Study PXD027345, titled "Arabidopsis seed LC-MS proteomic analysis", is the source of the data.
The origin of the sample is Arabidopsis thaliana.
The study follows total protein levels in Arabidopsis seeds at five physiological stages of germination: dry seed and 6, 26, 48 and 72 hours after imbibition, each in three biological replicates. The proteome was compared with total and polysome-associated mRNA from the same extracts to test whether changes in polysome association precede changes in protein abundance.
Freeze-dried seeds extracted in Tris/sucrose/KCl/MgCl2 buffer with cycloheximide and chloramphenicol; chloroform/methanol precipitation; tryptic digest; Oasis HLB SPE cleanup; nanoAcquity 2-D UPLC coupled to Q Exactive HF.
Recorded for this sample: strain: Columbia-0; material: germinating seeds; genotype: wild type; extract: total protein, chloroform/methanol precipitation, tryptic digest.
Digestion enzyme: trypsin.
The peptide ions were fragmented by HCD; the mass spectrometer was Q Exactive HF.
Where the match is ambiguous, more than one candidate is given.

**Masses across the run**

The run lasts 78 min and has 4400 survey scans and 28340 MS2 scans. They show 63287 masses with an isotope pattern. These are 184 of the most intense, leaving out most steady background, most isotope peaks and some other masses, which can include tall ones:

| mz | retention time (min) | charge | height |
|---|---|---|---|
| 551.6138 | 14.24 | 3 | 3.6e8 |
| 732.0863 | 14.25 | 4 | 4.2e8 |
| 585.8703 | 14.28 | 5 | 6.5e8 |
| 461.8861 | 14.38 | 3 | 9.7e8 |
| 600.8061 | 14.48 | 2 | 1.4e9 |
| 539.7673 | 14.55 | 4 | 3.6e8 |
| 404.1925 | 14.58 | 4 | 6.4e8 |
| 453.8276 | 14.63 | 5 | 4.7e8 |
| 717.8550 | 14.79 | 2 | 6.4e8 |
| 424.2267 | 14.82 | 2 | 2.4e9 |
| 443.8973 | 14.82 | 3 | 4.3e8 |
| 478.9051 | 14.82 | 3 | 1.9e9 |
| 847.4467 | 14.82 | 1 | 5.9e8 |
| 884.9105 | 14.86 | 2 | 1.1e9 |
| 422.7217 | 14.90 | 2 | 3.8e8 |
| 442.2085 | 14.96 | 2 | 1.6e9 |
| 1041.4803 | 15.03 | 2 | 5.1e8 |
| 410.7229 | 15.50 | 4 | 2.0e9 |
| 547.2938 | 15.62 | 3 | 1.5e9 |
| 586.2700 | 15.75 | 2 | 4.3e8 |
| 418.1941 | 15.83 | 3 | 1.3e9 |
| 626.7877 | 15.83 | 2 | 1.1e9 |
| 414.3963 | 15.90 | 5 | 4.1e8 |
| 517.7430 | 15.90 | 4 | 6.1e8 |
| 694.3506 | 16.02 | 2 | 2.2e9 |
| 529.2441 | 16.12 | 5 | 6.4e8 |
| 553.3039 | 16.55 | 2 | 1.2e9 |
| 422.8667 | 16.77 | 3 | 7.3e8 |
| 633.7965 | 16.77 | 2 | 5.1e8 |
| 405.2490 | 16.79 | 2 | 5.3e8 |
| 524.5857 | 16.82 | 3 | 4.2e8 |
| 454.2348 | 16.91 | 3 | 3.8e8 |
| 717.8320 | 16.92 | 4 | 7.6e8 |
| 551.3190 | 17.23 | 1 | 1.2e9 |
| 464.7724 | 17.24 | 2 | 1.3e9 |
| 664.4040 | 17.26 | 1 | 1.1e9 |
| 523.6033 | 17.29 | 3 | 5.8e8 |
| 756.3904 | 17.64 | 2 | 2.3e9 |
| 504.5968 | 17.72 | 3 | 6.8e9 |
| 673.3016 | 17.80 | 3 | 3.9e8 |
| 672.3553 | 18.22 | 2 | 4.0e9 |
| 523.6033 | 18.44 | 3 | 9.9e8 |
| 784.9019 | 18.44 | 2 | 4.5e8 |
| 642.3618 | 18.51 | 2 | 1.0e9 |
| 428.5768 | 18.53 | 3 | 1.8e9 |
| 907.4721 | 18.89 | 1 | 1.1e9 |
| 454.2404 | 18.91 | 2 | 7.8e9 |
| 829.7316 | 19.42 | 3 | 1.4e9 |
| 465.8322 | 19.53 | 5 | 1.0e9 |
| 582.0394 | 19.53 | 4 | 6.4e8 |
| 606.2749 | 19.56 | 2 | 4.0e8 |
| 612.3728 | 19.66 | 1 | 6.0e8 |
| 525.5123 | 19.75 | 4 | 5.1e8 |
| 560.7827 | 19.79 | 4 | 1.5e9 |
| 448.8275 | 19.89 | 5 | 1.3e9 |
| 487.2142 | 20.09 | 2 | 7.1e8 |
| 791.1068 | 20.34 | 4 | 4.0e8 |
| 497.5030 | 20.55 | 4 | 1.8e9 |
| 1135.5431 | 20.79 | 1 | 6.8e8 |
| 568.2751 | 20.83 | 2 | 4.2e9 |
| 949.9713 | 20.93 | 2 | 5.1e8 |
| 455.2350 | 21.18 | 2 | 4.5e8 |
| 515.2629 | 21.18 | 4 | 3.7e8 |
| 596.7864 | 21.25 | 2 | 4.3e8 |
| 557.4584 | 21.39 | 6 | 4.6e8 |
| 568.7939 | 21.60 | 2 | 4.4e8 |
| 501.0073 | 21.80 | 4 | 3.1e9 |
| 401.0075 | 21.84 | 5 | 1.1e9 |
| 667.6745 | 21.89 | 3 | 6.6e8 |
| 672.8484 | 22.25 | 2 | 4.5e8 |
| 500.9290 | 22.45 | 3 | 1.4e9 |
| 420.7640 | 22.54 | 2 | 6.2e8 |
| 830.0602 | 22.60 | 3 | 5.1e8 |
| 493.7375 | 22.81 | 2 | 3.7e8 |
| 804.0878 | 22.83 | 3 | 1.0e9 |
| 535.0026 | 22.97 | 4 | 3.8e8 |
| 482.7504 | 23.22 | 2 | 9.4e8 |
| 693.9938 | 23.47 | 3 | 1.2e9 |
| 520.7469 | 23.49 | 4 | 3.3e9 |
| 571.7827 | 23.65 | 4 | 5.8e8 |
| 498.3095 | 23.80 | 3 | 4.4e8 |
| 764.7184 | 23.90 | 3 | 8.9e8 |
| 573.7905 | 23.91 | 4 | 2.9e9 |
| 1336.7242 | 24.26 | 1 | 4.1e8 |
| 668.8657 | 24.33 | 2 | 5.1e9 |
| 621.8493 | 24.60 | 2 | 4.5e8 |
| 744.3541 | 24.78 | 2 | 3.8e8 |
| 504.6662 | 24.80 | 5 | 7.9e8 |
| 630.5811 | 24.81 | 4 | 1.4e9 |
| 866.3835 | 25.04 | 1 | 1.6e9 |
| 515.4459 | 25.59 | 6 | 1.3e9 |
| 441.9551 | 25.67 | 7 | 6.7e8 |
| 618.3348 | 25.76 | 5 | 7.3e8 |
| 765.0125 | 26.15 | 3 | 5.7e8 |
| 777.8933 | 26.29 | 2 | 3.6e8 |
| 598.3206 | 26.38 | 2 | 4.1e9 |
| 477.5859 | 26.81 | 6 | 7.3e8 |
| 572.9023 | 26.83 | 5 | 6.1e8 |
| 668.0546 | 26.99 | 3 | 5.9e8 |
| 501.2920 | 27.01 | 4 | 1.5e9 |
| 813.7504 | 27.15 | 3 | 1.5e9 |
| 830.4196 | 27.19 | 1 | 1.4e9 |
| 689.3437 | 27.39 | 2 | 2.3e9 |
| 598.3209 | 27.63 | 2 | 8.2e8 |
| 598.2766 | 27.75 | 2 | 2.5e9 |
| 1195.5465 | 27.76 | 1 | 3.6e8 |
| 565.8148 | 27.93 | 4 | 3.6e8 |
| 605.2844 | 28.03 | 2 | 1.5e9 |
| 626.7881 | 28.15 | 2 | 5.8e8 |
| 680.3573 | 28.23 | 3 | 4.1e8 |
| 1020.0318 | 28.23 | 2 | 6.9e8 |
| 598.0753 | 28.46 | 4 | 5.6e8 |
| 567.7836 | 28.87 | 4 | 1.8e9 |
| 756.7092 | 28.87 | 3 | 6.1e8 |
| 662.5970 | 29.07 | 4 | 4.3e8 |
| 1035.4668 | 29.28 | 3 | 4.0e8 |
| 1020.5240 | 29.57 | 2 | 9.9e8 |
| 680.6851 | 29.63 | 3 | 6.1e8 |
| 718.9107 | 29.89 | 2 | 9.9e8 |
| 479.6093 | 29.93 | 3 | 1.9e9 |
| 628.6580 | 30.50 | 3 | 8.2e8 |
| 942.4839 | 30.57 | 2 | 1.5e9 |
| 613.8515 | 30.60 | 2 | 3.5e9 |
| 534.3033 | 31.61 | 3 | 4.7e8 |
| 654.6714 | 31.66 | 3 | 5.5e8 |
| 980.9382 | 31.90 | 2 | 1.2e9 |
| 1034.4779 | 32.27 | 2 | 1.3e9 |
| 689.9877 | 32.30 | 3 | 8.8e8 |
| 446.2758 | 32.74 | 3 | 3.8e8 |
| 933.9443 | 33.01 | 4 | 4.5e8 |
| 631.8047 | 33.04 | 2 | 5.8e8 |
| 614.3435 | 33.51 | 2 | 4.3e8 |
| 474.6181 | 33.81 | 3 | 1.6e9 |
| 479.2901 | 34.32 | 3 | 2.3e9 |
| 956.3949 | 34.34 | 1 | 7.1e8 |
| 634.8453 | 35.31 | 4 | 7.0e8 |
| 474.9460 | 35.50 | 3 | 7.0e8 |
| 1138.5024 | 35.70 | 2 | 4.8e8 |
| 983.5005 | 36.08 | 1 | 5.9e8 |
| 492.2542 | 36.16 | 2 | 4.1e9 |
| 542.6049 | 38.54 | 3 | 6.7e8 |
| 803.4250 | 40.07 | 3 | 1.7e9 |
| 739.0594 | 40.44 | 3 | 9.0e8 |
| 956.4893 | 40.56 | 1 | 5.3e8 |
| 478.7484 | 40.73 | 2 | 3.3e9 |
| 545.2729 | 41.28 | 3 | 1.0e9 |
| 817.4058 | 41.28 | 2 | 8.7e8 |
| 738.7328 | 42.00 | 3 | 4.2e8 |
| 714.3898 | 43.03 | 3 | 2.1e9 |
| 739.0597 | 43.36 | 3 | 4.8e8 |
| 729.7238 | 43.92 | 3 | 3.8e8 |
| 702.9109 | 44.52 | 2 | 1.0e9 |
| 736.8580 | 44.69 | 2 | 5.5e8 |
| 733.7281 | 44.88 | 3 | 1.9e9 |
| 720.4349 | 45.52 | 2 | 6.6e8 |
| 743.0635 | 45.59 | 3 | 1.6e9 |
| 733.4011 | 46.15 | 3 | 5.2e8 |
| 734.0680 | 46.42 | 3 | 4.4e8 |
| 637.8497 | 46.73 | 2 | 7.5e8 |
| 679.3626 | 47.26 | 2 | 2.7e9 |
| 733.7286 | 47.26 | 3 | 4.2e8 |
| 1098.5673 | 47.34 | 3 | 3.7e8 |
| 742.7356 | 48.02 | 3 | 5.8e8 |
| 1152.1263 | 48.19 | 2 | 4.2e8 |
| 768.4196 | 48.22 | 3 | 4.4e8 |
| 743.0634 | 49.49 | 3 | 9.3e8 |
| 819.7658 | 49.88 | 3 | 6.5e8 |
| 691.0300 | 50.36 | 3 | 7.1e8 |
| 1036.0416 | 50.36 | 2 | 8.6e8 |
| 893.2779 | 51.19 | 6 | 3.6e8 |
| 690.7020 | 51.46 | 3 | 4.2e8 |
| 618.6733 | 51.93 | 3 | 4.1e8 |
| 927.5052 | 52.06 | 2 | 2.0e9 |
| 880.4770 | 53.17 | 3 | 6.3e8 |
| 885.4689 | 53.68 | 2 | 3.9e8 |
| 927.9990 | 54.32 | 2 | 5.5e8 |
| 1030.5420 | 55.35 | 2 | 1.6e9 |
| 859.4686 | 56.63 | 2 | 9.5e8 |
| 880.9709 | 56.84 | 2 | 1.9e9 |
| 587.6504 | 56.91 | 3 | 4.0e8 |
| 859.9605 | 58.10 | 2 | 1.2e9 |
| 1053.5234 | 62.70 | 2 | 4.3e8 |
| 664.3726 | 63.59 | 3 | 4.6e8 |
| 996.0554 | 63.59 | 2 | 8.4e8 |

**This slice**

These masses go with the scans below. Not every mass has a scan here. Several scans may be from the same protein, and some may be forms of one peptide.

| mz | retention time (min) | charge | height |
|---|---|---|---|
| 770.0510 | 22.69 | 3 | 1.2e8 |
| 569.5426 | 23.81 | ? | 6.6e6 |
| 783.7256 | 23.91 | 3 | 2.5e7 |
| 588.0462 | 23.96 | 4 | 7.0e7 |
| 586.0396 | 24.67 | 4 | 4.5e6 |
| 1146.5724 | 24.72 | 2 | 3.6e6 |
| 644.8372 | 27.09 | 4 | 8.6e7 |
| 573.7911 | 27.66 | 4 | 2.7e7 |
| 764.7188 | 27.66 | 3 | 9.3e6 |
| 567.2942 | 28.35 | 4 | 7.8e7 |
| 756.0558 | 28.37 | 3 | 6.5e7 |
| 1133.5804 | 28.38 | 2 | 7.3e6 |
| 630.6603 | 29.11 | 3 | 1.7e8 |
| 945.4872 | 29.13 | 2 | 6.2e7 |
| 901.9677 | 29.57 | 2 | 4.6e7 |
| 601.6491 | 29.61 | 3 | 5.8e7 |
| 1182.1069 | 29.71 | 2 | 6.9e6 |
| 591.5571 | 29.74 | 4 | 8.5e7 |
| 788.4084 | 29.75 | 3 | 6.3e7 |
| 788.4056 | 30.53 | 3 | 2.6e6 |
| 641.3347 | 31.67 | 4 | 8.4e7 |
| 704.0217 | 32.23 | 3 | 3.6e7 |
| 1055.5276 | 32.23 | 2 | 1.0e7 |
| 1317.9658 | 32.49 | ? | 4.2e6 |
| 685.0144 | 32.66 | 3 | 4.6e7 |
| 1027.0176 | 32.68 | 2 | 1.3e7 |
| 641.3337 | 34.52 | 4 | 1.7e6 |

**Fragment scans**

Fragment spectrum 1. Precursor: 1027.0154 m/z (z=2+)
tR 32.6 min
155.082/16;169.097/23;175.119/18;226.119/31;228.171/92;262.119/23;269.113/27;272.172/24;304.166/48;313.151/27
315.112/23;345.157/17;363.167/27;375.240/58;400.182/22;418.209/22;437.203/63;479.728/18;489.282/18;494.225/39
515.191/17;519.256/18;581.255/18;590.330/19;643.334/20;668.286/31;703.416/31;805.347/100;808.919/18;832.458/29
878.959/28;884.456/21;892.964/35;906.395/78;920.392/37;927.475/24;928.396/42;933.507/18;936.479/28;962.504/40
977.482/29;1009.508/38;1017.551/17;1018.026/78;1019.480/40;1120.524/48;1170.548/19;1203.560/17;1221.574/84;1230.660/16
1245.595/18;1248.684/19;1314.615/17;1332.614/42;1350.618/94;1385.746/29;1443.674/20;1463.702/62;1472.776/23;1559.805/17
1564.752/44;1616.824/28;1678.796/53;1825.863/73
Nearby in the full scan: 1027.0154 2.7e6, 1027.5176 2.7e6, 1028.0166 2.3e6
Ions assigned:
155.08 → int GP
169.10 → int PA
226.12 → int GPA
228.17 → b2
262.12 → int FN
269.11 → y2
313.15 → int SGPA
345.16 → int FNT-H2O
363.17 → int FNT
375.24 → b3
437.20 → y4
489.28 → b4
494.23 → y5
581.26 → y6
590.33 → b5
668.29 → y7
703.42 → b6
805.35 → y8
808.92 → b15++
832.46 → b7
884.46 → b17-NH3++
892.96 → b17++
906.40 → y9
927.48 → b18-H2O++
933.51 → b8
936.48 → b18++
977.48 → y18++
1019.48 → y10
1120.52 → y11
1203.56 → y12-H2O
1221.57 → y12
1248.68 → b11
1332.61 → y13-H2O
1350.62 → y13
1385.75 → b12
1463.70 → y14
1472.78 → b13
1559.81 → b14
1564.75 → y15
1616.82 → b15
1678.80 → y16
1825.86 → y17
Peptide matches:
#1 VKFNTLETTLTHSSGPASY (99%)

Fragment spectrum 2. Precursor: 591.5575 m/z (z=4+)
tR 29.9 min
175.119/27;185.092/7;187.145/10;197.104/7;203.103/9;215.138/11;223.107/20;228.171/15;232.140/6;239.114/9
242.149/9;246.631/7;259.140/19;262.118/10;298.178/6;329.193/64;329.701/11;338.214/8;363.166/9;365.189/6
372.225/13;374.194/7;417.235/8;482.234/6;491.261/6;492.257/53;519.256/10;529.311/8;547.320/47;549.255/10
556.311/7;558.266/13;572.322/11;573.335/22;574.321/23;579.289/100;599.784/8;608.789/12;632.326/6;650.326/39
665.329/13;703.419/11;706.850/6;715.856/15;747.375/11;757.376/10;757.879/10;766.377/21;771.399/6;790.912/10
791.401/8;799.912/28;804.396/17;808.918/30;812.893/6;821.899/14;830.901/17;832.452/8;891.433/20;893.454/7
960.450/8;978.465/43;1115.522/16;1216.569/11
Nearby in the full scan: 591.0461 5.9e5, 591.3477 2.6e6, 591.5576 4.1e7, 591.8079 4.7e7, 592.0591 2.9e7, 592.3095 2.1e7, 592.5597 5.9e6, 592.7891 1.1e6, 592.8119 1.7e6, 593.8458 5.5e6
Against scan 1, the neutral mass is about 310.18 Da heavier. The peaks in common include that scan's b2, b6, b7 and b15++. Moved by the same mass: scan 1's y2 to 579.29 (y5 here), y4 to 747.38 (y7 here), y5 to 804.40 (y8 here), y6 to 891.43 (y9 here), y7 to 978.47 (y10 here).
Ions assigned:
185.09 → int TT-H2O
187.15 → int TL-CO
203.10 → int TT
215.14 → int TL
228.17 → b2
239.11 → int TH
246.63 → y4++
262.12 → int FN
329.19 → y3
363.17 → int FNT
365.19 → y7-H2O++
374.19 → y7++
417.24 → int TTLT
491.26 → int KFNT
492.26 → y4
549.26 → y11-H2O++
558.27 → y11++
572.32 → b5-H2O
574.32 → b10++
579.29 → y5
599.78 → y12-H2O++
608.79 → y12++
650.33 → y6
665.33 → y13++
703.42 → b6
706.85 → y14-H2O++
715.86 → y14++
747.38 → y7
757.38 → y15-H2O++
757.88 → y15-H2O++ isotope
766.38 → y15++
771.40 → b14-H2O++
799.91 → b15-H2O++
804.40 → y8
808.92 → b15++
821.90 → y16-H2O++
830.90 → y16++
832.45 → b7
891.43 → y9
960.45 → y10-H2O
978.47 → y10
1115.52 → y11
1216.57 → y12
Peptide matches:
#1 VKFNTLETTLTHSSGPASYGRP (99%)

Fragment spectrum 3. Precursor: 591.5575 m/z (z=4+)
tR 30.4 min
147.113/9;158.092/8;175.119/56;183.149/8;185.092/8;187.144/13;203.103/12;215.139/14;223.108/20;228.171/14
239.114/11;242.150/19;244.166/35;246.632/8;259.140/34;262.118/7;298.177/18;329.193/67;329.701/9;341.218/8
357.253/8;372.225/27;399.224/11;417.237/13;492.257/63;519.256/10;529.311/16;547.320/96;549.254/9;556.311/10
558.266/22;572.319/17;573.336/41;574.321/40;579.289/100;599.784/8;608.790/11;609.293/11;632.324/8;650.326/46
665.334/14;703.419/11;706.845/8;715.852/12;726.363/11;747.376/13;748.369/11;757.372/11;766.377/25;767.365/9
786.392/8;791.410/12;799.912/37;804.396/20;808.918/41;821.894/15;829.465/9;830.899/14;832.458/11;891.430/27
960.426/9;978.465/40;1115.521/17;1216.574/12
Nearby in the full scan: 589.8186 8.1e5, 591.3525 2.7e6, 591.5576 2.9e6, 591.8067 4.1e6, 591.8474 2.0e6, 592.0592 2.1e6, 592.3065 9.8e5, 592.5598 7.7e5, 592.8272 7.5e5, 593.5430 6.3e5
Same precursor as scan 2. Recurring here: that scan's y11, y11++, y12, y12++, y13++, y14++, y15++ and y16++.
Ions assigned:
185.09 → int TT-H2O
187.14 → int TL-CO
203.10 → int TT
215.14 → int TL
228.17 → b2
239.11 → int TH
246.63 → y4++
262.12 → int FN
329.19 → y3
417.24 → int TTLT
492.26 → y4
558.27 → y11++
572.32 → b5-H2O
574.32 → b10++
579.29 → y5
599.78 → y12-H2O++
608.79 → y12++
609.29 → y12++ isotope
650.33 → y6
665.33 → y13++
703.42 → b6
706.85 → y14-H2O++
715.85 → y14++
747.38 → y7
757.37 → y15-H2O++
766.38 → y15++
786.39 → y8-H2O
799.91 → b15-H2O++
804.40 → y8
808.92 → b15++
821.89 → y16-H2O++
830.90 → y16++
832.46 → b7
891.43 → y9
978.47 → y10
1115.52 → y11
1216.57 → y12
Peptide matches:
#1 VKFNTLETTLTHSSGPASYGRP (99%)

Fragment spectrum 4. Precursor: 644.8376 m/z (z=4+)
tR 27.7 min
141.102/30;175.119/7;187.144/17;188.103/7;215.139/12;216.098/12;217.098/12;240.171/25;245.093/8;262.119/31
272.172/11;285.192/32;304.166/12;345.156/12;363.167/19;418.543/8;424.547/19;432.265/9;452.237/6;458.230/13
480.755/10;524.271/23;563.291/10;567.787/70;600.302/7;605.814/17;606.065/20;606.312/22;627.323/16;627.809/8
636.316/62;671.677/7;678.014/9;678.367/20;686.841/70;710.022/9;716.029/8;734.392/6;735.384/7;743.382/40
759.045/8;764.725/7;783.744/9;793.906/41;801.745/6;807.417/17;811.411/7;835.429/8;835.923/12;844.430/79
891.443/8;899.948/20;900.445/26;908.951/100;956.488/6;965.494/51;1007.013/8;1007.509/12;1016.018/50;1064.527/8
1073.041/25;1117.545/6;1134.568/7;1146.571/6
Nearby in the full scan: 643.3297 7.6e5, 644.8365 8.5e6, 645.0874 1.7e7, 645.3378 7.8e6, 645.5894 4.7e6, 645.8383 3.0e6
Ions assigned:
175.12 → y1
187.14 → int TL-CO
188.10 → int NT-CO
215.14 → int TL
216.10 → int NT
262.12 → int FN
272.17 → y2
285.19 → b2
345.16 → int FNT-H2O
363.17 → int FNT
424.55 → y12+++
432.27 → b3
458.23 → y13+++
480.76 → y9++
524.27 → y10++
563.29 → y16+++
567.79 → y11++
627.81 → y12-NH3++
636.32 → y12++
686.84 → y13++
735.38 → y6
743.38 → y14++
764.73 → y21+++
793.91 → y15++
835.43 → y16-H2O++
835.92 → y16-NH3++
844.43 → y16++
899.95 → y17-H2O++
900.45 → y17-NH3++
908.95 → y17++
965.49 → y18++
1007.01 → y19-H2O++
1007.51 → y19-NH3++
1016.02 → y19++
1064.53 → y20-NH3++
1073.04 → y20++
1117.55 → y11-NH3
1134.57 → y11
1146.57 → y21++
Peptide matches:
#1 VK[Carbamidomethyl]FNTLETTLTHSSGPASYGRPR (65%)
#2 [Carbamidomethyl]-VKFNTLETTLTHSSGPASYGRPR (20%)
Positional isomers that this scan does not fully resolve.

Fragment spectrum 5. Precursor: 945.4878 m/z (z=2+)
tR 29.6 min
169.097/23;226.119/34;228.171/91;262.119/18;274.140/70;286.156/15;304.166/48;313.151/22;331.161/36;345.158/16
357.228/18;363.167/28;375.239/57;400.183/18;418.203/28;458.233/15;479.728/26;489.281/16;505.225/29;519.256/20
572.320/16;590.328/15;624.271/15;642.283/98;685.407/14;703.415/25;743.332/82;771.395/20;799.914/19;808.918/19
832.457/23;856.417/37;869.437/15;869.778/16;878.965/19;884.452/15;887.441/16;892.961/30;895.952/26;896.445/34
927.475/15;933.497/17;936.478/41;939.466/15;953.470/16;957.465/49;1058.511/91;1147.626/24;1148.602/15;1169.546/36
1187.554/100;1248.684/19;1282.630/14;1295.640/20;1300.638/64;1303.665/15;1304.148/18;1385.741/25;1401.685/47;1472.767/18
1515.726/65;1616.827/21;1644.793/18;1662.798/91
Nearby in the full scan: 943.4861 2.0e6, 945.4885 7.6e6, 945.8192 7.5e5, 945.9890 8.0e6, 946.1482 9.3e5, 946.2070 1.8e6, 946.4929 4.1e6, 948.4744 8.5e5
Compared with scan 1, this peptide measures about 163.06 Da lighter. Recurring here: that scan's b7, b8, b11, b12, b13, b15, b15++ and b17++. Moved by the same mass: scan 1's y4 to 274.14 (y3 here), y5 to 331.16 (y4 here), y7 to 505.23 (y6 here), y8 to 642.28 (y7 here), y9 to 743.33 (y8 here).
Ions assigned:
169.10 → int PA
226.12 → int GPA
228.17 → b2
262.12 → int FN
274.14 → y3
313.15 → y4-H2O
331.16 → y4
345.16 → int FNT-H2O
357.23 → b3-H2O
363.17 → int FNT
375.24 → b3
400.18 → y5-H2O
489.28 → b4
505.23 → y6
572.32 → b5-H2O
590.33 → b5
624.27 → y7-H2O
642.28 → y7
685.41 → b6-H2O
703.42 → b6
743.33 → y8
771.40 → b14-H2O++
799.91 → b15-H2O++
808.92 → b15++
832.46 → b7
856.42 → y9
884.45 → b17-NH3++
887.44 → y17-NH3++
892.96 → b17++
895.95 → y17++
933.50 → b8
936.48 → precursor-H2O++
957.47 → y10
1058.51 → y11
1147.63 → b10
1169.55 → y12-H2O
1187.55 → y12
1248.68 → b11
1282.63 → y13-H2O
1300.64 → y13
1385.74 → b12
1401.69 → y14
1472.77 → b13
1515.73 → y15
1616.83 → b15
1644.79 → y16-H2O
1662.80 → y16
Peptide matches:
#1 VKFNTLETTLTHSSGPAS (99%)

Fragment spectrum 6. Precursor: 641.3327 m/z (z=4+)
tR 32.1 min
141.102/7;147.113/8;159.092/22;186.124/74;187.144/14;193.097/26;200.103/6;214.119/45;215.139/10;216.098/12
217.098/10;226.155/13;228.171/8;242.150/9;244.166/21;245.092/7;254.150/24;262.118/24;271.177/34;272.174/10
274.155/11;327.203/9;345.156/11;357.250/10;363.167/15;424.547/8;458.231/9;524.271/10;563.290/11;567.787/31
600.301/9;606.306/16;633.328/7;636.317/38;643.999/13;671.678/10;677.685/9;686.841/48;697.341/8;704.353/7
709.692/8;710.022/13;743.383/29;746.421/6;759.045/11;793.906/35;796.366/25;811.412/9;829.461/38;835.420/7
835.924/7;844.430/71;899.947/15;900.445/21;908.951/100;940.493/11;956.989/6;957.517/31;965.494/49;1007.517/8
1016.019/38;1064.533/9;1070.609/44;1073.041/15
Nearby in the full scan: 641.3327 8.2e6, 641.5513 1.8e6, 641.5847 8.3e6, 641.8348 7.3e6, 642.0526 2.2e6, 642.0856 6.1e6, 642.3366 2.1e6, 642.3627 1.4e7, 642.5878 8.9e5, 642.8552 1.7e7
Ions assigned:
187.14 → int TL-CO
215.14 → int TL
216.10 → int NT
254.15 → b2-NH3
262.12 → int FN
271.18 → b2
272.17 → y2
345.16 → int FNT-H2O
363.17 → int FNT
424.55 → y12+++
458.23 → y13+++
524.27 → y10++
563.29 → y16+++
567.79 → y11++
606.31 → y17+++
636.32 → y12++
644.00 → y18+++
677.69 → y19+++
686.84 → y13++
743.38 → y14++
746.42 → b6
793.91 → y15++
835.42 → y16-H2O++
835.92 → y16-NH3++
844.43 → y16++
899.95 → y17-H2O++
900.45 → y17-NH3++
908.95 → y17++
956.99 → y18-NH3++
965.49 → y18++
1016.02 → y19++
1064.53 → y20-NH3++
1073.04 → y20++
Peptide matches:
#1 [Carbamyl]-VKFNTLETTLTHSSGPASYGRPR (30%)
#2 VK[Carbamyl]FNTLETTLTHSSGPASYGRPR (5%)
Positional isomers that this scan does not fully resolve.

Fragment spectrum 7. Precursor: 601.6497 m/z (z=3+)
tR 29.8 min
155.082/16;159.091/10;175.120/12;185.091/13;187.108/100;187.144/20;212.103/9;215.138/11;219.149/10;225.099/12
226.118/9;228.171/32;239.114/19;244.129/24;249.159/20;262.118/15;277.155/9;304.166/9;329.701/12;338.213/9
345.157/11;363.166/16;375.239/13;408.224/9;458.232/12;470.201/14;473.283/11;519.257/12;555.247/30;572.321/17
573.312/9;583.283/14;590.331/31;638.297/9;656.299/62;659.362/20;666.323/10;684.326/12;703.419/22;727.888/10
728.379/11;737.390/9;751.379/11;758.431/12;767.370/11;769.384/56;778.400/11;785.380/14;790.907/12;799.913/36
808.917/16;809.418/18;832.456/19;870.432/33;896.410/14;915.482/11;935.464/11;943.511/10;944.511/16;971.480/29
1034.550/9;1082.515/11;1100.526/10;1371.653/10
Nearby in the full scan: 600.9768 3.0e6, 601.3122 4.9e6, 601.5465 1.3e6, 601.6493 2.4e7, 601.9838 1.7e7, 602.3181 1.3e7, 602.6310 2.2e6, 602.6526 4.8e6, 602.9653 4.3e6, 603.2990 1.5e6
Relative to scan 5, the neutral mass is about 87.03 Da lighter. The peaks in common include scan 5's b2, b3, b5, b6, b7 and b15++. Shifted by that mass: scan 5's y3 to 187.11 (y2 here), y4 to 244.13 (y3 here), y7 to 555.25 (y6 here), y8 to 656.30 (y7 here), y9 to 769.38 (y8 here).
Ions assigned:
155.08 → int GP
187.11 → y2
187.14 → int TL-CO
215.14 → int TL
225.10 → int HS
226.12 → y3-H2O
228.17 → b2
239.11 → int TH
244.13 → y3
262.12 → int FN
345.16 → int FNT-H2O
363.17 → int FNT
375.24 → b3
555.25 → y6
572.32 → b5-H2O
590.33 → b5
656.30 → y7
703.42 → b6
727.89 → b13-H2O++
728.38 → b13-NH3++
751.38 → y8-H2O
769.38 → y8
799.91 → b15-H2O++
808.92 → b15++
809.42 → b15++ isotope
832.46 → b7
870.43 → y9
971.48 → y10
1034.55 → b9
1082.52 → y11-H2O
1100.53 → y11
Peptide matches:
#1 VKFNTLETTLTHSSGPA (99%)

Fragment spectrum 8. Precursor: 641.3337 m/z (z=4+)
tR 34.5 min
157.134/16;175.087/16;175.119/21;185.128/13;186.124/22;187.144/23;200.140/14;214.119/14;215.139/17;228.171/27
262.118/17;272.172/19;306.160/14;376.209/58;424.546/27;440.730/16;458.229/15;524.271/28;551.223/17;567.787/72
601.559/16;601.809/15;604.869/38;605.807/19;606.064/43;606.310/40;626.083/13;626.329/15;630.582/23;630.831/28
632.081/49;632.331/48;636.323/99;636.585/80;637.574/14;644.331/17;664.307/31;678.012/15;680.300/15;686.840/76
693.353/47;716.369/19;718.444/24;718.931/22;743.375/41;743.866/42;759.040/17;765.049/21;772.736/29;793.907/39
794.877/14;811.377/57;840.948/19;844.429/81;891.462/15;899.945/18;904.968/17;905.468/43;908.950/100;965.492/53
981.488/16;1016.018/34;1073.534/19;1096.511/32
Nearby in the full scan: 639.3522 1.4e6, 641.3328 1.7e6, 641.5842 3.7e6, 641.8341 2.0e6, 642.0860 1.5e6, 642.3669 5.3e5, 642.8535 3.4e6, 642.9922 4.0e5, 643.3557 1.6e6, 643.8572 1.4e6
Ions assigned: nothing assigned
Peptide matches: unidentified

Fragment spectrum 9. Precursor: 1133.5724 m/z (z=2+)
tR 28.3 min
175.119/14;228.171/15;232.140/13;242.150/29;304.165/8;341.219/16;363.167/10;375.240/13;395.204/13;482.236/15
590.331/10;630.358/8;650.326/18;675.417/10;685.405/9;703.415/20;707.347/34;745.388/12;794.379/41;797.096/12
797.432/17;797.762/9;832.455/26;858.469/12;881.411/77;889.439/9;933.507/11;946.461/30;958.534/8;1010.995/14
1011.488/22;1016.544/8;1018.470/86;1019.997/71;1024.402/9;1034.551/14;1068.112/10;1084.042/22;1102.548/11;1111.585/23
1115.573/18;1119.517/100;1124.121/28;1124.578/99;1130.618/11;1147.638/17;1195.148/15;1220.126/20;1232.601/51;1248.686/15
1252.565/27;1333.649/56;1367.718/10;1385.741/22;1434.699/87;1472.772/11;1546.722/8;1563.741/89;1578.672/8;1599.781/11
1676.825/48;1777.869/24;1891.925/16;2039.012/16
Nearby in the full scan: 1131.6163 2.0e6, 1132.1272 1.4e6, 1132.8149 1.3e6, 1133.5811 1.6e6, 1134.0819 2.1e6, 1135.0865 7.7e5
Compared with scan 2, this peptide measures about 97.07 Da lighter. Recurring here: scan 2's b2, b6 and b7. Shifted by that mass: that scan's y9 to 794.38 (y8 here), y10 to 881.41 (y9 here), y11 to 1018.47 (y10 here), y12 to 1119.52 (y11 here).
Ions assigned:
175.12 → y1
228.17 → b2
232.14 → y2
363.17 → int FNT
375.24 → b3
395.20 → y3
482.24 → y4
590.33 → b5
650.33 → y6
675.42 → a6
685.41 → b6-H2O
703.42 → b6
707.35 → y7
794.38 → y8
832.46 → b7
881.41 → y9
889.44 → y17++
933.51 → b8
946.46 → y18++
1011.00 → y19-H2O++
1011.49 → y19-NH3++
1016.54 → b9-H2O
1018.47 → y10
1020.00 → y19++
1034.55 → b9
1084.04 → y20++
1119.52 → y11
1124.58 → precursor-H2O++
1130.62 → b10-NH3
1147.64 → b10
1232.60 → y12
1248.69 → b11
1333.65 → y13
1385.74 → b12
1434.70 → y14
1472.77 → b13
1546.72 → y15-NH3
1563.74 → y15
1676.83 → y16
1777.87 → y17
1891.93 → y18
Peptide matches:
#1 VKFNTLETTLTHSSGPASYGR (99%)

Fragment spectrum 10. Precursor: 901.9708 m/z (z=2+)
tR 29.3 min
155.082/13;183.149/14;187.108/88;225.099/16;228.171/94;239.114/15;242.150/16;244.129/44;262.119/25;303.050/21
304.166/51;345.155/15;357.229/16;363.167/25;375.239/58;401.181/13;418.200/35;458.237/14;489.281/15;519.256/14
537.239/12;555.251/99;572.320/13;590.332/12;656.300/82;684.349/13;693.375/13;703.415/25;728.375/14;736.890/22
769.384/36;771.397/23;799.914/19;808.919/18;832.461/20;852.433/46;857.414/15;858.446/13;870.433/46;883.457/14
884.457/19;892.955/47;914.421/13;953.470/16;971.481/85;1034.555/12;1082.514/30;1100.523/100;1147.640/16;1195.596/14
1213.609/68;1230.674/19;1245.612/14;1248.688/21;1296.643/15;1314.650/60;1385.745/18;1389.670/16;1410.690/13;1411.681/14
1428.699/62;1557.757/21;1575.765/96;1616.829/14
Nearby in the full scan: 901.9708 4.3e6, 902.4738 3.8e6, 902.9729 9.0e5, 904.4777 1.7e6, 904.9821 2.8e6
The same neutral mass as scan 7, at another charge and at about the same time. Recurring here: that scan's y2, y3, y6, y7, y8, y9, y10 and y11.
Ions assigned:
155.08 → int GP
187.11 → y2
225.10 → int HS
228.17 → b2
239.11 → int TH
244.13 → y3
262.12 → int FN
345.16 → int FNT-H2O
357.23 → b3-H2O
363.17 → int FNT
375.24 → b3
489.28 → b4
537.24 → y6-H2O
555.25 → y6
572.32 → b5-H2O
590.33 → b5
656.30 → y7
693.38 → b12++
703.42 → b6
728.38 → b13-NH3++
736.89 → b13++
769.38 → y8
771.40 → b14-H2O++
799.91 → b15-H2O++
808.92 → b15++
832.46 → b7
852.43 → y16++
870.43 → y9
892.96 → precursor-H2O++
953.47 → y10-H2O
971.48 → y10
1034.56 → b9
1082.51 → y11-H2O
1100.52 → y11
1147.64 → b10
1195.60 → y12-H2O
1213.61 → y12
1230.67 → b11-H2O
1248.69 → b11
1296.64 → y13-H2O
1314.65 → y13
1385.75 → b12
1410.69 → y14-H2O
1411.68 → y14-NH3
1428.70 → y14
1557.76 → y15-H2O
1575.77 → y15
1616.83 → b15
Peptide matches:
#1 VKFNTLETTLTHSSGPA (99%)

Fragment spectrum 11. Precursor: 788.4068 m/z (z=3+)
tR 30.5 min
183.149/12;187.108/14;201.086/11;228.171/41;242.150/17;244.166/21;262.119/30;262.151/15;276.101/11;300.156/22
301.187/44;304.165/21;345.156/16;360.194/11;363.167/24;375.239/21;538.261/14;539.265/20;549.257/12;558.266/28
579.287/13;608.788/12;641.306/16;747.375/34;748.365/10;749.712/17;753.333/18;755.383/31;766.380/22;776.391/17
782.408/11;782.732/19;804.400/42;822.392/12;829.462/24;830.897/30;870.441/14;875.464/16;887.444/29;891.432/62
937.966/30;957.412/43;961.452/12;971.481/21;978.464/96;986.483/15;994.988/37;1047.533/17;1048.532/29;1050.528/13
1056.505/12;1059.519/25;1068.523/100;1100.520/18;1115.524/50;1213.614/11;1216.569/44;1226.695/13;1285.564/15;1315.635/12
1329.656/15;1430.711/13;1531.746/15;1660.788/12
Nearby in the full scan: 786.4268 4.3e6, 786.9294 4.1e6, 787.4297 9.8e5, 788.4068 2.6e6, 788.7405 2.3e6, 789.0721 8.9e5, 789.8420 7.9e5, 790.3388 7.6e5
The same neutral mass as scan 2, in a different charge state. Recurring here: scan 2's y9, y10, y11, y11++, y12, y12++, y15++ and y16++.
Ions assigned:
228.17 → b2
262.12 → int FN
345.16 → int FNT-H2O
363.17 → int FNT
375.24 → b3
549.26 → y11-H2O++
558.27 → y11++
579.29 → y5
608.79 → y12++
747.38 → y7
755.38 → y21+++
766.38 → y15++
782.41 → precursor-H2O+++
782.73 → precursor-NH3+++
804.40 → y8
822.39 → y16-NH3++
830.90 → y16++
887.44 → y17++
891.43 → y9
937.97 → y18++
978.46 → y10
986.48 → y19-NH3++
994.99 → y19++
1059.52 → y20-H2O++
1068.52 → y20++
1115.52 → y11
1216.57 → y12
1329.66 → y13
1430.71 → y14
1531.75 → y15
1660.79 → y16
Peptide matches:
#1 VKFNTLETTLTHSSGPASYGRP (99%)

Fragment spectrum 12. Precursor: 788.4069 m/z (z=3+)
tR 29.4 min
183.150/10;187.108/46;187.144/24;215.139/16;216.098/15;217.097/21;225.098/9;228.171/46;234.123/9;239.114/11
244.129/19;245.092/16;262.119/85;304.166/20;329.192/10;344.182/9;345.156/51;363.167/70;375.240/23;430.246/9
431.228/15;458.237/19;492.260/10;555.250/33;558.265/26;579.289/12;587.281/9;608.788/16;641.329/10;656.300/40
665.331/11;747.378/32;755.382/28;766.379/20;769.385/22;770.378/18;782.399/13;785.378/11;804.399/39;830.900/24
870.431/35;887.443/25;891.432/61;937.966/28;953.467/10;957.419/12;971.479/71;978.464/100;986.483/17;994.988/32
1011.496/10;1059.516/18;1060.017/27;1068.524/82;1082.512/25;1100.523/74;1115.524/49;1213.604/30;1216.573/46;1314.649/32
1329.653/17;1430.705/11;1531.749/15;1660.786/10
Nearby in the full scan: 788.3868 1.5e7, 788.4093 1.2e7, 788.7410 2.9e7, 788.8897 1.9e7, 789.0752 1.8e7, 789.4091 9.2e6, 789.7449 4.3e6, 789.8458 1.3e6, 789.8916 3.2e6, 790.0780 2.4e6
Same precursor as scan 11. Recurring here: that scan's y15++, y16, y16++, y17++, y18++, y19++, y20++ and y21+++.
Ions assigned:
187.14 → int TL-CO
215.14 → int TL
216.10 → int NT
225.10 → int HS
228.17 → b2
234.12 → int FN-CO
239.11 → int TH
262.12 → int FN
329.19 → y3
344.18 → int TLE
345.16 → int FNT-H2O
363.17 → int FNT
375.24 → b3
492.26 → y4
558.27 → y11++
579.29 → y5
608.79 → y12++
665.33 → y13++
747.38 → y7
755.38 → y21+++
766.38 → y15++
782.40 → precursor-H2O+++
804.40 → y8
830.90 → y16++
887.44 → y17++
891.43 → y9
937.97 → y18++
978.46 → y10
986.48 → y19-NH3++
994.99 → y19++
1059.52 → y20-H2O++
1060.02 → y20-NH3++
1068.52 → y20++
1115.52 → y11
1216.57 → y12
1329.65 → y13
1430.71 → y14
1531.75 → y15
1660.79 → y16
Peptide matches:
#1 VKFNTLETTLTHSSGPASYGRP (99%)

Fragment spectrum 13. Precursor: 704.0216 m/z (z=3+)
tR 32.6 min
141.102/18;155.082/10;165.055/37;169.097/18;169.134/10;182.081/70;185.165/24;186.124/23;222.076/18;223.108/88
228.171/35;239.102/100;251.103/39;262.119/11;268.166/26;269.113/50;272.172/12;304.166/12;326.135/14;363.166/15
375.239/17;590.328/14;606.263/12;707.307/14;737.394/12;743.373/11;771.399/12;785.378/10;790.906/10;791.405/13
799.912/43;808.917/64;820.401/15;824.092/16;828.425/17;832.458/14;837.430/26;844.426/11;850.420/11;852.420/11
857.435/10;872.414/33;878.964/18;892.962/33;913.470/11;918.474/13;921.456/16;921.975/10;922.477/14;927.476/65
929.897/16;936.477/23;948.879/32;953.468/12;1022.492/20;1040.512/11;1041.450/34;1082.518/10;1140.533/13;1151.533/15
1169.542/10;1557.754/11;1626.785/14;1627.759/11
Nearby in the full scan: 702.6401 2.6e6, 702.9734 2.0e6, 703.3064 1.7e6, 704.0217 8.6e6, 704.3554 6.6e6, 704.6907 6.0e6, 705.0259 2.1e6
Compared with scan 1, the neutral mass is about 57.03 Da heavier. The peaks in common include that scan's b2, b3, b5, b7, b15++, b17++ and b18++. Shifted by that mass: that scan's y2 to 326.14 (y3 here).
Ions assigned:
228.17 → b2
239.10 → y2
326.14 → y3
363.17 → int FNT
375.24 → b3
590.33 → b5
707.31 → y8-H2O
771.40 → b14-H2O++
799.91 → b15-H2O++
808.92 → b15++
832.46 → b7
857.44 → b16++
892.96 → b17++
927.48 → b18-H2O++
936.48 → b18++
Peptide matches:
#1 VKFNTLETTLTHSSGPASYG (90%)

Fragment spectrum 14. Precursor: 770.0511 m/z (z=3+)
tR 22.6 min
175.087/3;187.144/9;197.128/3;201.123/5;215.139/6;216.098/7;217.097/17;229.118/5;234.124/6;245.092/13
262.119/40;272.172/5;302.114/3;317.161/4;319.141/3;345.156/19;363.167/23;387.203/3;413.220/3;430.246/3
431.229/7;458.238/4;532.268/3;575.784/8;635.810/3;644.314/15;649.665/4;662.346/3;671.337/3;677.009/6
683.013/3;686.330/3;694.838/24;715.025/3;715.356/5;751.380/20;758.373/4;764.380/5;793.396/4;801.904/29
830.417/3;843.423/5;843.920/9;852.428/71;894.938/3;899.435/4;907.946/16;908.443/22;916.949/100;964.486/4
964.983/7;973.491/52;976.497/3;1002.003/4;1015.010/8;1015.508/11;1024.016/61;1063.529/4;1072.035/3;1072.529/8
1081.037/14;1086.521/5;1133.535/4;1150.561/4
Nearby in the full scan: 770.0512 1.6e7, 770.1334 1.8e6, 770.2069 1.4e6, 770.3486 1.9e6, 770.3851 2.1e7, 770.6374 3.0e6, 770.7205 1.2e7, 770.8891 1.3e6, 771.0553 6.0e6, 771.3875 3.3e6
Ions assigned:
187.14 → int TL-CO
197.13 → int TL-H2O
215.14 → int TL
216.10 → int NT
234.12 → a2
245.09 → b2-NH3
262.12 → b2
272.17 → y2
345.16 → b3-H2O
363.17 → b3
458.24 → b4-H2O
532.27 → y10++
575.78 → y11++
644.31 → y12++
683.01 → y19+++
686.33 → b13-H2O++
694.84 → y13++
751.38 → y14++
764.38 → precursor-NH3+++
793.40 → y15-NH3++
801.90 → y15++
843.42 → y16-H2O++
843.92 → y16-NH3++
852.43 → y16++
907.95 → y17-H2O++
908.44 → y17-NH3++
916.95 → y17++
964.49 → y18-H2O++
964.98 → y18-NH3++
973.49 → y18++
976.50 → y9
1015.01 → y19-H2O++
1015.51 → y19-NH3++
1024.02 → y19++
1063.53 → y10
1072.04 → y20-H2O++
1072.53 → y20-NH3++
1081.04 → y20++
1133.54 → y11-NH3
1150.56 → y11
Peptide matches:
#1 FNTLETTLTHSSGP[Oxidation]ASYGRPR (70%)

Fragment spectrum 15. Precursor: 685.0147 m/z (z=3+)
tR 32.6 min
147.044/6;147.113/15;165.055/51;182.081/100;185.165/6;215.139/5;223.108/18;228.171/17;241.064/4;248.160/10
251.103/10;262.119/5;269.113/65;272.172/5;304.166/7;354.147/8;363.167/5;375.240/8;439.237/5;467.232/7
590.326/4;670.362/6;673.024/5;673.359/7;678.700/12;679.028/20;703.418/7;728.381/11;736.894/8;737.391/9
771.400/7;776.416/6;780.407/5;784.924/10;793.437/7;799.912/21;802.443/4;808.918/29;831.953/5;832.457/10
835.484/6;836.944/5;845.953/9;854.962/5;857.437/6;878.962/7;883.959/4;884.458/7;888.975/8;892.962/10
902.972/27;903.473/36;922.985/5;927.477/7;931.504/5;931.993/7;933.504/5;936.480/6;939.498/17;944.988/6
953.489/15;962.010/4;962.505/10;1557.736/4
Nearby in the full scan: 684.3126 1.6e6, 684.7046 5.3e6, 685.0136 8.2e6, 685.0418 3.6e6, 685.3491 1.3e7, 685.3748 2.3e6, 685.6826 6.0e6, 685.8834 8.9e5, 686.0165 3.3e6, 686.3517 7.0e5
The same neutral mass as scan 1, in a different charge state and at about the same time. The peaks in common include that scan's b5, b6, b7, b8, b15++, b17++, b18++ and y2.
Ions assigned:
182.08 → y1
215.14 → int TL
228.17 → b2
251.10 → y2-H2O
262.12 → int FN
269.11 → y2
363.17 → int FNT
375.24 → b3
590.33 → b5
703.42 → b6
728.38 → b13-NH3++
736.89 → b13++
737.39 → b13++ isotope
771.40 → b14-H2O++
780.41 → b14++
799.91 → b15-H2O++
808.92 → b15++
832.46 → b7
857.44 → b16++
883.96 → b17-H2O++
884.46 → b17-H2O++ isotope
892.96 → b17++
927.48 → b18-H2O++
933.50 → b8
936.48 → b18++
Peptide matches:
#1 VKFNTLETTLTHSSGPASY (99%)

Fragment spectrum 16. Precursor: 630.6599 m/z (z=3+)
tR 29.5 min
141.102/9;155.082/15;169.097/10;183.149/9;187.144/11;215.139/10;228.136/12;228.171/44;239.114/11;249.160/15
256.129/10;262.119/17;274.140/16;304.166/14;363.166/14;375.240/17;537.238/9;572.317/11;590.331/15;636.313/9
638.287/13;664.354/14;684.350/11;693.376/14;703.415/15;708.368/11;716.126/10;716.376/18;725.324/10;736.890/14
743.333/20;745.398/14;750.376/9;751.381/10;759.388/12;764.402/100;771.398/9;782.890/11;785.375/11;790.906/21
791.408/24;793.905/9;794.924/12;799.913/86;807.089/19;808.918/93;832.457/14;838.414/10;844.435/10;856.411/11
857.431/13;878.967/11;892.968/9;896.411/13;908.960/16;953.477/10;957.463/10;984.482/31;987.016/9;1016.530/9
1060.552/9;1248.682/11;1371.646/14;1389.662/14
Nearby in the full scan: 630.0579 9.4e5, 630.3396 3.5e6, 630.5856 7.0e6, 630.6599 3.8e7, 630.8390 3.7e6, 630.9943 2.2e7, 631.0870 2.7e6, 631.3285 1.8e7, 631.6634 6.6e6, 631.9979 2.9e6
The same neutral mass as scan 5, in a different charge state and at about the same time. Shared peaks include scan 5's b7, b11, b15++, b17++, y3, y8, y9 and y10.
Ions assigned:
141.10 → int PA-CO
155.08 → int GP
169.10 → int PA
187.14 → int TL-CO
215.14 → int TL
228.17 → b2
239.11 → int TH
256.13 → y3-H2O
262.12 → int FN
274.14 → y3
363.17 → y8-H2O++
375.24 → b3
572.32 → b5-H2O
590.33 → b5
693.38 → b12++
703.42 → b6
725.32 → y8-H2O
736.89 → b13++
743.33 → y8
771.40 → b14-H2O++
799.91 → b15-H2O++
808.92 → b15++
832.46 → b7
856.41 → y9
892.97 → b17++
957.46 → y10
1248.68 → b11
Peptide matches:
#1 VKFNTLETTLTHSSGPAS (99%)

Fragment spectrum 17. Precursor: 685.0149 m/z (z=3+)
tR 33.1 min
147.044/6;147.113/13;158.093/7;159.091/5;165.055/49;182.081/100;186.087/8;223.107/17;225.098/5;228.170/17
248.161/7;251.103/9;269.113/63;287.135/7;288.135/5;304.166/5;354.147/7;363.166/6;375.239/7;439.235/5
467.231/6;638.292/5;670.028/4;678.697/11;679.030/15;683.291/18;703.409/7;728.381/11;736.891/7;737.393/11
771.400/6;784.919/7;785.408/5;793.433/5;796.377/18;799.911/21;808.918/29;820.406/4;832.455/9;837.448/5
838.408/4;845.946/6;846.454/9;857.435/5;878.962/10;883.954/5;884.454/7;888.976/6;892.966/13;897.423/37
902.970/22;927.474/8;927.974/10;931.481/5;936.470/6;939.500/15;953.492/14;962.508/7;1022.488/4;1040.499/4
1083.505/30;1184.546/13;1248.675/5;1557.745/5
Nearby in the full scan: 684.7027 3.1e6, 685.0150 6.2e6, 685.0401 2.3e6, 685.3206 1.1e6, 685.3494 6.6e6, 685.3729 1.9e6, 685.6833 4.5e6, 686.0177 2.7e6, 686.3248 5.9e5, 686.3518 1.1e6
The same precursor as scan 15. Recurring here: scan 15's b7, b13++, b15++, b16++, b17++, b18++, y1 and y2.
Ions assigned:
182.08 → y1
225.10 → int HS
228.17 → b2
251.10 → y2-H2O
269.11 → y2
363.17 → int FNT
375.24 → b3
703.41 → b6
728.38 → b13-NH3++
736.89 → b13++
737.39 → b13++ isotope
771.40 → b14-H2O++
799.91 → b15-H2O++
808.92 → b15++
832.46 → b7
857.44 → b16++
883.95 → b17-H2O++
884.45 → b17-NH3++
892.97 → b17++
927.47 → b18-H2O++
927.97 → b18-NH3++
936.47 → b18++
1248.68 → b11
Peptide matches:
#1 VKFNTLETTLTHSSGPASY (99%)

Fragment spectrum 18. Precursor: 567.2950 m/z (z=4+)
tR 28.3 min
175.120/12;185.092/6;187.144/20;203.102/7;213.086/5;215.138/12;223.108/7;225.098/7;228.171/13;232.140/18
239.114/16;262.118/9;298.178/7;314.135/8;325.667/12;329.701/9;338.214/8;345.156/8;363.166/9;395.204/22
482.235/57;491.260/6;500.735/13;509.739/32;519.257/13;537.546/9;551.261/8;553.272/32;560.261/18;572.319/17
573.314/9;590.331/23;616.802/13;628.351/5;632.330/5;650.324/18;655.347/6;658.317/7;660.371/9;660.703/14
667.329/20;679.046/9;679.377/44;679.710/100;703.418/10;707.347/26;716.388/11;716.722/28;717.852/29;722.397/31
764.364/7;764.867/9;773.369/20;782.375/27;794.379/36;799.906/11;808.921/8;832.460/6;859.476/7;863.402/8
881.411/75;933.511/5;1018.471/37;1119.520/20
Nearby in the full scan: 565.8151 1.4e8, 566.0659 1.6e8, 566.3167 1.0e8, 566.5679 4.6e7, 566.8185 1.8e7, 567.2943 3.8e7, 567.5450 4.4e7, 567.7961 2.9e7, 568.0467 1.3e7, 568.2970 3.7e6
The same neutral mass as scan 9, at another charge and at about the same time. Shared peaks include that scan's y3, y4, y6, y7, y8, y9, y10 and y11.
Ions assigned:
175.12 → y1
185.09 → int TT-H2O
187.14 → int TL-CO
203.10 → int TT
215.14 → int TL
225.10 → int HS
228.17 → b2
232.14 → y2
239.11 → int TH
262.12 → int FN
325.67 → y6++
345.16 → int FNT-H2O
363.17 → int FNT
395.20 → y3
482.24 → y4
491.26 → int KFNT
500.74 → y10-H2O++
509.74 → y10++
551.26 → y11-H2O++
553.27 → y5
560.26 → y11++
572.32 → b5-H2O
590.33 → b5
616.80 → y12++
650.32 → y6
658.32 → y13-H2O++
667.33 → y13++
703.42 → b6
707.35 → y7
717.85 → y14++
773.37 → y15-H2O++
782.38 → y15++
794.38 → y8
799.91 → b15-H2O++
808.92 → b15++
832.46 → b7
863.40 → y9-H2O
881.41 → y9
933.51 → b8
1018.47 → y10
1119.52 → y11
Peptide matches:
#1 VKFNTLETTLTHSSGPASYGR (99%)

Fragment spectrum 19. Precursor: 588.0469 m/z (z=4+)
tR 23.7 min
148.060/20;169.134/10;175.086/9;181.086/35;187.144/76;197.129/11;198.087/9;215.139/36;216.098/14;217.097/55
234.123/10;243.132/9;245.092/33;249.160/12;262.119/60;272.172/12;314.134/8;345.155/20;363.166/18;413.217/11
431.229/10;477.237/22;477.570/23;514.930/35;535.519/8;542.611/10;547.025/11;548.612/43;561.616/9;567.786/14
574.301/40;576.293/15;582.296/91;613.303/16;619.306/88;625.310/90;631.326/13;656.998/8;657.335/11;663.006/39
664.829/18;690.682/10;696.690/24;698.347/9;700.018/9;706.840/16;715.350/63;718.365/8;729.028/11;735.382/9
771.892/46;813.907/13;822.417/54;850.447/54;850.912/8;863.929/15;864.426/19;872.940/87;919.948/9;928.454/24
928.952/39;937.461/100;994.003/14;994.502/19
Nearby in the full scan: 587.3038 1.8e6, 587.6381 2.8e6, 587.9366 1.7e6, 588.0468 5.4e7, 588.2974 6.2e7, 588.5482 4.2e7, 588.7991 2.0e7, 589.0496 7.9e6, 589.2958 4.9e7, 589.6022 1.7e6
Ions assigned:
187.14 → int TL-CO
197.13 → int TL-H2O
198.09 → int NT-H2O
215.14 → int TL
216.10 → int NT
234.12 → a2
243.13 → int LE
245.09 → b2-NH3
262.12 → b2
272.17 → y2
345.16 → b3-H2O
363.17 → b3
477.24 → y13+++
477.57 → y13+++ isotope
514.93 → y14+++
548.61 → y15+++
567.79 → y11++
582.30 → y16+++
625.31 → y17+++
631.33 → y5-NH3
663.01 → y18+++
664.83 → y12++
696.69 → y19+++
706.84 → y13-NH3++
715.35 → y13++
718.37 → y6-NH3
771.89 → y14++
813.91 → y15-NH3++
822.42 → y15++
863.93 → y16-H2O++
864.43 → y16-NH3++
872.94 → y16++
928.45 → y17-H2O++
928.95 → y17-NH3++
937.46 → y17++
994.00 → y18++
994.50 → y18++ isotope
Peptide matches:
#1 FNTLETTLTH[Carbamidomethyl]SSGPASYGRPR (90%)

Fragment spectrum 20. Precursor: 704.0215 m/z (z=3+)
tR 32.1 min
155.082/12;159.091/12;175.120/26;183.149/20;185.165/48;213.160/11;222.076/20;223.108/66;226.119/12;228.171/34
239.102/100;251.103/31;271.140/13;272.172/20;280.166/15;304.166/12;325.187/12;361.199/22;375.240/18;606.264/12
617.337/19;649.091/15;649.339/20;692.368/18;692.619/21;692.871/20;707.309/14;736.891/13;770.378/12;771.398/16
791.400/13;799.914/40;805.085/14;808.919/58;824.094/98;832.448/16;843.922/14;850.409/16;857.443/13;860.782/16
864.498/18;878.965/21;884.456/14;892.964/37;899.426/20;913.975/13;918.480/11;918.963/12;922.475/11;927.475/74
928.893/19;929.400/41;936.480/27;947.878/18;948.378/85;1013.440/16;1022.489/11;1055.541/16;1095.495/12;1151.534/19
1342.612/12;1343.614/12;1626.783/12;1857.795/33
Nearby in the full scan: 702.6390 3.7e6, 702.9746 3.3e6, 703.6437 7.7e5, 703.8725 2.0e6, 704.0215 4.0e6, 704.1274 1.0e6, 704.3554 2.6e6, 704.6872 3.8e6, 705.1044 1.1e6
The same precursor as scan 13. Recurring here: scan 13's b2, b3, b15++, b16++, b17++, b18++ and y2.
Ions assigned:
226.12 → int GPA
228.17 → b2
239.10 → y2
375.24 → b3
736.89 → b13++
771.40 → b14-H2O++
799.91 → b15-H2O++
808.92 → b15++
857.44 → b16++
884.46 → b17-NH3++
892.96 → b17++
927.48 → b18-H2O++
936.48 → b18++
Peptide matches:
#1 VKFNTLETTLTHSSGPASYG (90%)

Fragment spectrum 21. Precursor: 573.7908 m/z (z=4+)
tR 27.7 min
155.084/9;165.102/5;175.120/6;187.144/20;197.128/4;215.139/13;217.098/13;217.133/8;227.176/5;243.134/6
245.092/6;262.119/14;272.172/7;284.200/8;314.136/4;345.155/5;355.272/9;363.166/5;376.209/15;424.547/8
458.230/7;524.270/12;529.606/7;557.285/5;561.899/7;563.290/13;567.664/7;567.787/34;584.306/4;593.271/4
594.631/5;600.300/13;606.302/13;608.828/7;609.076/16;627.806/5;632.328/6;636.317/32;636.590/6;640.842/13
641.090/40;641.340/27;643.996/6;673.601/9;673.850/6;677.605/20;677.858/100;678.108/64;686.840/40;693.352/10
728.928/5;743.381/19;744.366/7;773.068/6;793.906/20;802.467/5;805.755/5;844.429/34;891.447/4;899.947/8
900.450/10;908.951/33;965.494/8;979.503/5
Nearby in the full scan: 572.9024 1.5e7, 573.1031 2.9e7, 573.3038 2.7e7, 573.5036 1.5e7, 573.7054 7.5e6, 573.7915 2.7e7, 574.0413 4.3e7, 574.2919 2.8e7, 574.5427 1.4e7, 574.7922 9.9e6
Relative to scan 19, the neutral mass is about 57.02 Da lighter. Recurring here: that scan's b2, b3, y2 and y11++. Moved by the same mass, divided by the ion's charge: scan 19's y12++ to 636.32, y13++ to 686.84, y13+++ to 458.23, y14++ to 743.38, y15++ to 793.91.
Ions assigned:
175.12 → y1
187.14 → int TL-CO
197.13 → int TL-H2O
215.14 → int TL
243.13 → int LE
245.09 → b2-NH3
262.12 → b2
272.17 → y2
345.16 → b3-H2O
363.17 → b3
424.55 → y12+++
458.23 → y13+++
524.27 → y10++
529.61 → y15+++
563.29 → y16+++
567.79 → y11++
606.30 → y17+++
627.81 → y12-NH3++
636.32 → y12++
644.00 → y18+++
686.84 → y13++
743.38 → y14++
793.91 → y15++
844.43 → y16++
899.95 → y17-H2O++
900.45 → y17-H2O++ isotope
908.95 → y17++
965.49 → y18++
Peptide matches:
#1 FNTLETTLTHSSGPASYGRPR (99%)

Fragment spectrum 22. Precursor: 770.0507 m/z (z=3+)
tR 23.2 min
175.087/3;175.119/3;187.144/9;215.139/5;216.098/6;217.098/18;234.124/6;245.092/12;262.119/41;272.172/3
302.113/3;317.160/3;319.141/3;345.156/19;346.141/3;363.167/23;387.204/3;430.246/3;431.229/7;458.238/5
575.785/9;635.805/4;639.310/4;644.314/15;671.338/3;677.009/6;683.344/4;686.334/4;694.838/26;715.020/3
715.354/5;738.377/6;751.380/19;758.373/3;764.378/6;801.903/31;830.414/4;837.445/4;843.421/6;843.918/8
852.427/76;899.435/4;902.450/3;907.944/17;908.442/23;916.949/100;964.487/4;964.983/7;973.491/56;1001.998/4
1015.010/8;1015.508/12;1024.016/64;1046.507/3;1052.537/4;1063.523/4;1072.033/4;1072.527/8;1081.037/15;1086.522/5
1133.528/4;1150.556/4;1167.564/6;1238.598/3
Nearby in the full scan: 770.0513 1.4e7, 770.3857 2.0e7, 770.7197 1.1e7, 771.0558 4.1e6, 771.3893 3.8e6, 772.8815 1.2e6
Against scan 21, the neutral mass is about 16.00 Da heavier. Shared peaks include scan 21's b2, b3, y1 and y2. Moved by the same mass, divided by the ion's charge: scan 21's y11++ to 575.79, y12++ to 644.31, y13++ to 694.84, y14++ to 751.38, y15++ to 801.90.
Ions assigned:
175.12 → y1
187.14 → int TL-CO
215.14 → int TL
216.10 → int NT
234.12 → a2
245.09 → b2-NH3
262.12 → b2
272.17 → y2
345.16 → b3-H2O
346.14 → b3-NH3
363.17 → b3
458.24 → b4-H2O
575.79 → y11++
635.81 → y12-NH3++
644.31 → y12++
686.33 → b13-H2O++
694.84 → y13++
751.38 → y14++
764.38 → precursor-NH3+++
801.90 → y15++
843.42 → y16-H2O++
843.92 → y16-NH3++
852.43 → y16++
907.94 → y17-H2O++
908.44 → y17-NH3++
916.95 → y17++
964.49 → y18-H2O++
964.98 → y18-NH3++
973.49 → y18++
1015.01 → y19-H2O++
1015.51 → y19-NH3++
1024.02 → y19++
1046.51 → y10-NH3
1063.52 → y10
1072.03 → y20-H2O++
1072.53 → y20-NH3++
1081.04 → y20++
1133.53 → y11-NH3
1150.56 → y11
Peptide matches:
#1 FNTLETTLTHSSGP[Oxidation]ASYGRPR (70%)

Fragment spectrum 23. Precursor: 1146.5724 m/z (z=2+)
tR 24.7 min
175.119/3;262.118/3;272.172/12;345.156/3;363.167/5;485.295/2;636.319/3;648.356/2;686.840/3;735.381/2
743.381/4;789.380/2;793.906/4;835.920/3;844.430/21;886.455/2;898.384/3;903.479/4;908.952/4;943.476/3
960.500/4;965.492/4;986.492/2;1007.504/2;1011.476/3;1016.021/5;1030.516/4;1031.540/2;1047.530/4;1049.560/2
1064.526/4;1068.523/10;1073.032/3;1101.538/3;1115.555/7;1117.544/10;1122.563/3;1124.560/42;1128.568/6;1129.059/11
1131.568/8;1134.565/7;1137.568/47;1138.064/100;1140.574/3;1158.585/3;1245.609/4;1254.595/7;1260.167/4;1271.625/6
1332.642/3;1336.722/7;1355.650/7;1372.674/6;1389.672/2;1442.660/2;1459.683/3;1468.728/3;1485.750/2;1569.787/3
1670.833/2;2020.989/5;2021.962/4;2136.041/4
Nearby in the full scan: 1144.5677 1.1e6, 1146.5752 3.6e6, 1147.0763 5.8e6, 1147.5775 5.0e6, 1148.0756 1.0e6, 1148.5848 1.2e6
Same neutral mass as scan 21, at another charge, but 3 min earlier. The peaks in common include scan 21's y2, y12++, y13++, y14++, y15++, y16++, y17++ and y18++.
Ions assigned:
175.12 → y1
262.12 → b2
272.17 → y2
345.16 → b3-H2O
363.17 → b3
485.30 → y4
636.32 → y12++
648.36 → y5
686.84 → y13++
743.38 → y14++
789.38 → b7-H2O
793.91 → y15++
835.92 → y16-NH3++
844.43 → y16++
886.46 → y8-NH3
903.48 → y8
908.95 → y17++
943.48 → y9-NH3
960.50 → y9
965.49 → y18++
1007.50 → y19-NH3++
1016.02 → y19++
1030.52 → y10-NH3
1047.53 → y10
1064.53 → y20-NH3++
1073.03 → y20++
1117.54 → y11-NH3
1134.57 → y11
1137.57 → precursor-H2O++
1138.06 → precursor-NH3++
1140.57 → b10-H2O
1158.59 → b10
1245.61 → b11
1254.60 → y12-NH3
1271.63 → y12
1332.64 → b12
1355.65 → y13-NH3
1372.67 → y13
1389.67 → b13
1485.75 → y14
1569.79 → y15-NH3
1670.83 → y16-NH3
2020.99 → b19
Peptide matches:
#1 FNTLETTLTHSSGPASYGRPR (99%)

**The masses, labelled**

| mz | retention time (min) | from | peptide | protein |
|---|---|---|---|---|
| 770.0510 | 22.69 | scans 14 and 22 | FNTLETTLTHSSGP[Oxidation]ASYGRPR (uncertain) | CRA1, if the peptide is right |
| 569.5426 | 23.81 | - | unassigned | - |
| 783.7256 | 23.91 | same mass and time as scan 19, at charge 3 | FNTLETTLTH[Carbamidomethyl]SSGPASYGRPR | CRA1 |
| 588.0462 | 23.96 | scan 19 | FNTLETTLTH[Carbamidomethyl]SSGPASYGRPR | CRA1 |
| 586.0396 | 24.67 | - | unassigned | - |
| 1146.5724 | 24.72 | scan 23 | FNTLETTLTHSSGPASYGRPR | CRA1 |
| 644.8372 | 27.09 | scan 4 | VK[Carbamidomethyl]FNTLETTLTHSSGPASYGRPR (site uncertain) | CRA1 |
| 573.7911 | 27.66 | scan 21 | FNTLETTLTHSSGPASYGRPR | CRA1 |
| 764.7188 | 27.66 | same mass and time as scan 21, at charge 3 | FNTLETTLTHSSGPASYGRPR | CRA1 |
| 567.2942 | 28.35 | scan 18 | VKFNTLETTLTHSSGPASYGR | CRA1 |
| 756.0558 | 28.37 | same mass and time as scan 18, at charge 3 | VKFNTLETTLTHSSGPASYGR | CRA1 |
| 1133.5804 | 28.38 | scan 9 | VKFNTLETTLTHSSGPASYGR | CRA1 |
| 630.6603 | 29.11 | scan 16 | VKFNTLETTLTHSSGPAS | CRA1 |
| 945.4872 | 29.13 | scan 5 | VKFNTLETTLTHSSGPAS | CRA1 |
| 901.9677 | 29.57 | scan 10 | VKFNTLETTLTHSSGPA | CRA1 |
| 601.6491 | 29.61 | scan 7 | VKFNTLETTLTHSSGPA | CRA1 |
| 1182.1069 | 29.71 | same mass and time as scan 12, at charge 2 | VKFNTLETTLTHSSGPASYGRP | CRA1 |
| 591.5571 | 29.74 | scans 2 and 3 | VKFNTLETTLTHSSGPASYGRP | CRA1 |
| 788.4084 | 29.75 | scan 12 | VKFNTLETTLTHSSGPASYGRP | CRA1 |
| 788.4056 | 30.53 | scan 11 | VKFNTLETTLTHSSGPASYGRP | CRA1 |
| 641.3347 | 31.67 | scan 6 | [Carbamyl]-VKFNTLETTLTHSSGPASYGRPR (only a guess) | CRA1, if the peptide is right |
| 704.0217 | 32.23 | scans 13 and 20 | VKFNTLETTLTHSSGPASYG | CRA1 |
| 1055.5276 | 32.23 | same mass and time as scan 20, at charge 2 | VKFNTLETTLTHSSGPASYG | CRA1 |
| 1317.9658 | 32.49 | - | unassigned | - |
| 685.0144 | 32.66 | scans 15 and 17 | VKFNTLETTLTHSSGPASY | CRA1 |
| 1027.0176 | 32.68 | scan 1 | VKFNTLETTLTHSSGPASY | CRA1 |
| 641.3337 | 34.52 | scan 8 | unassigned | - |

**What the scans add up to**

- Scans 1, 2, 3, 4, 5, 7, 9, 10, 11, 12, 13, 15, 16, 17, 18, 19, 20, 21 and 23: 8 peptides of 12S seed storage protein CRA1 (CRA1, P15455). These scans cover residues 446-468 of its 472 residues. Scans 6, 14 and 22 may belong here too.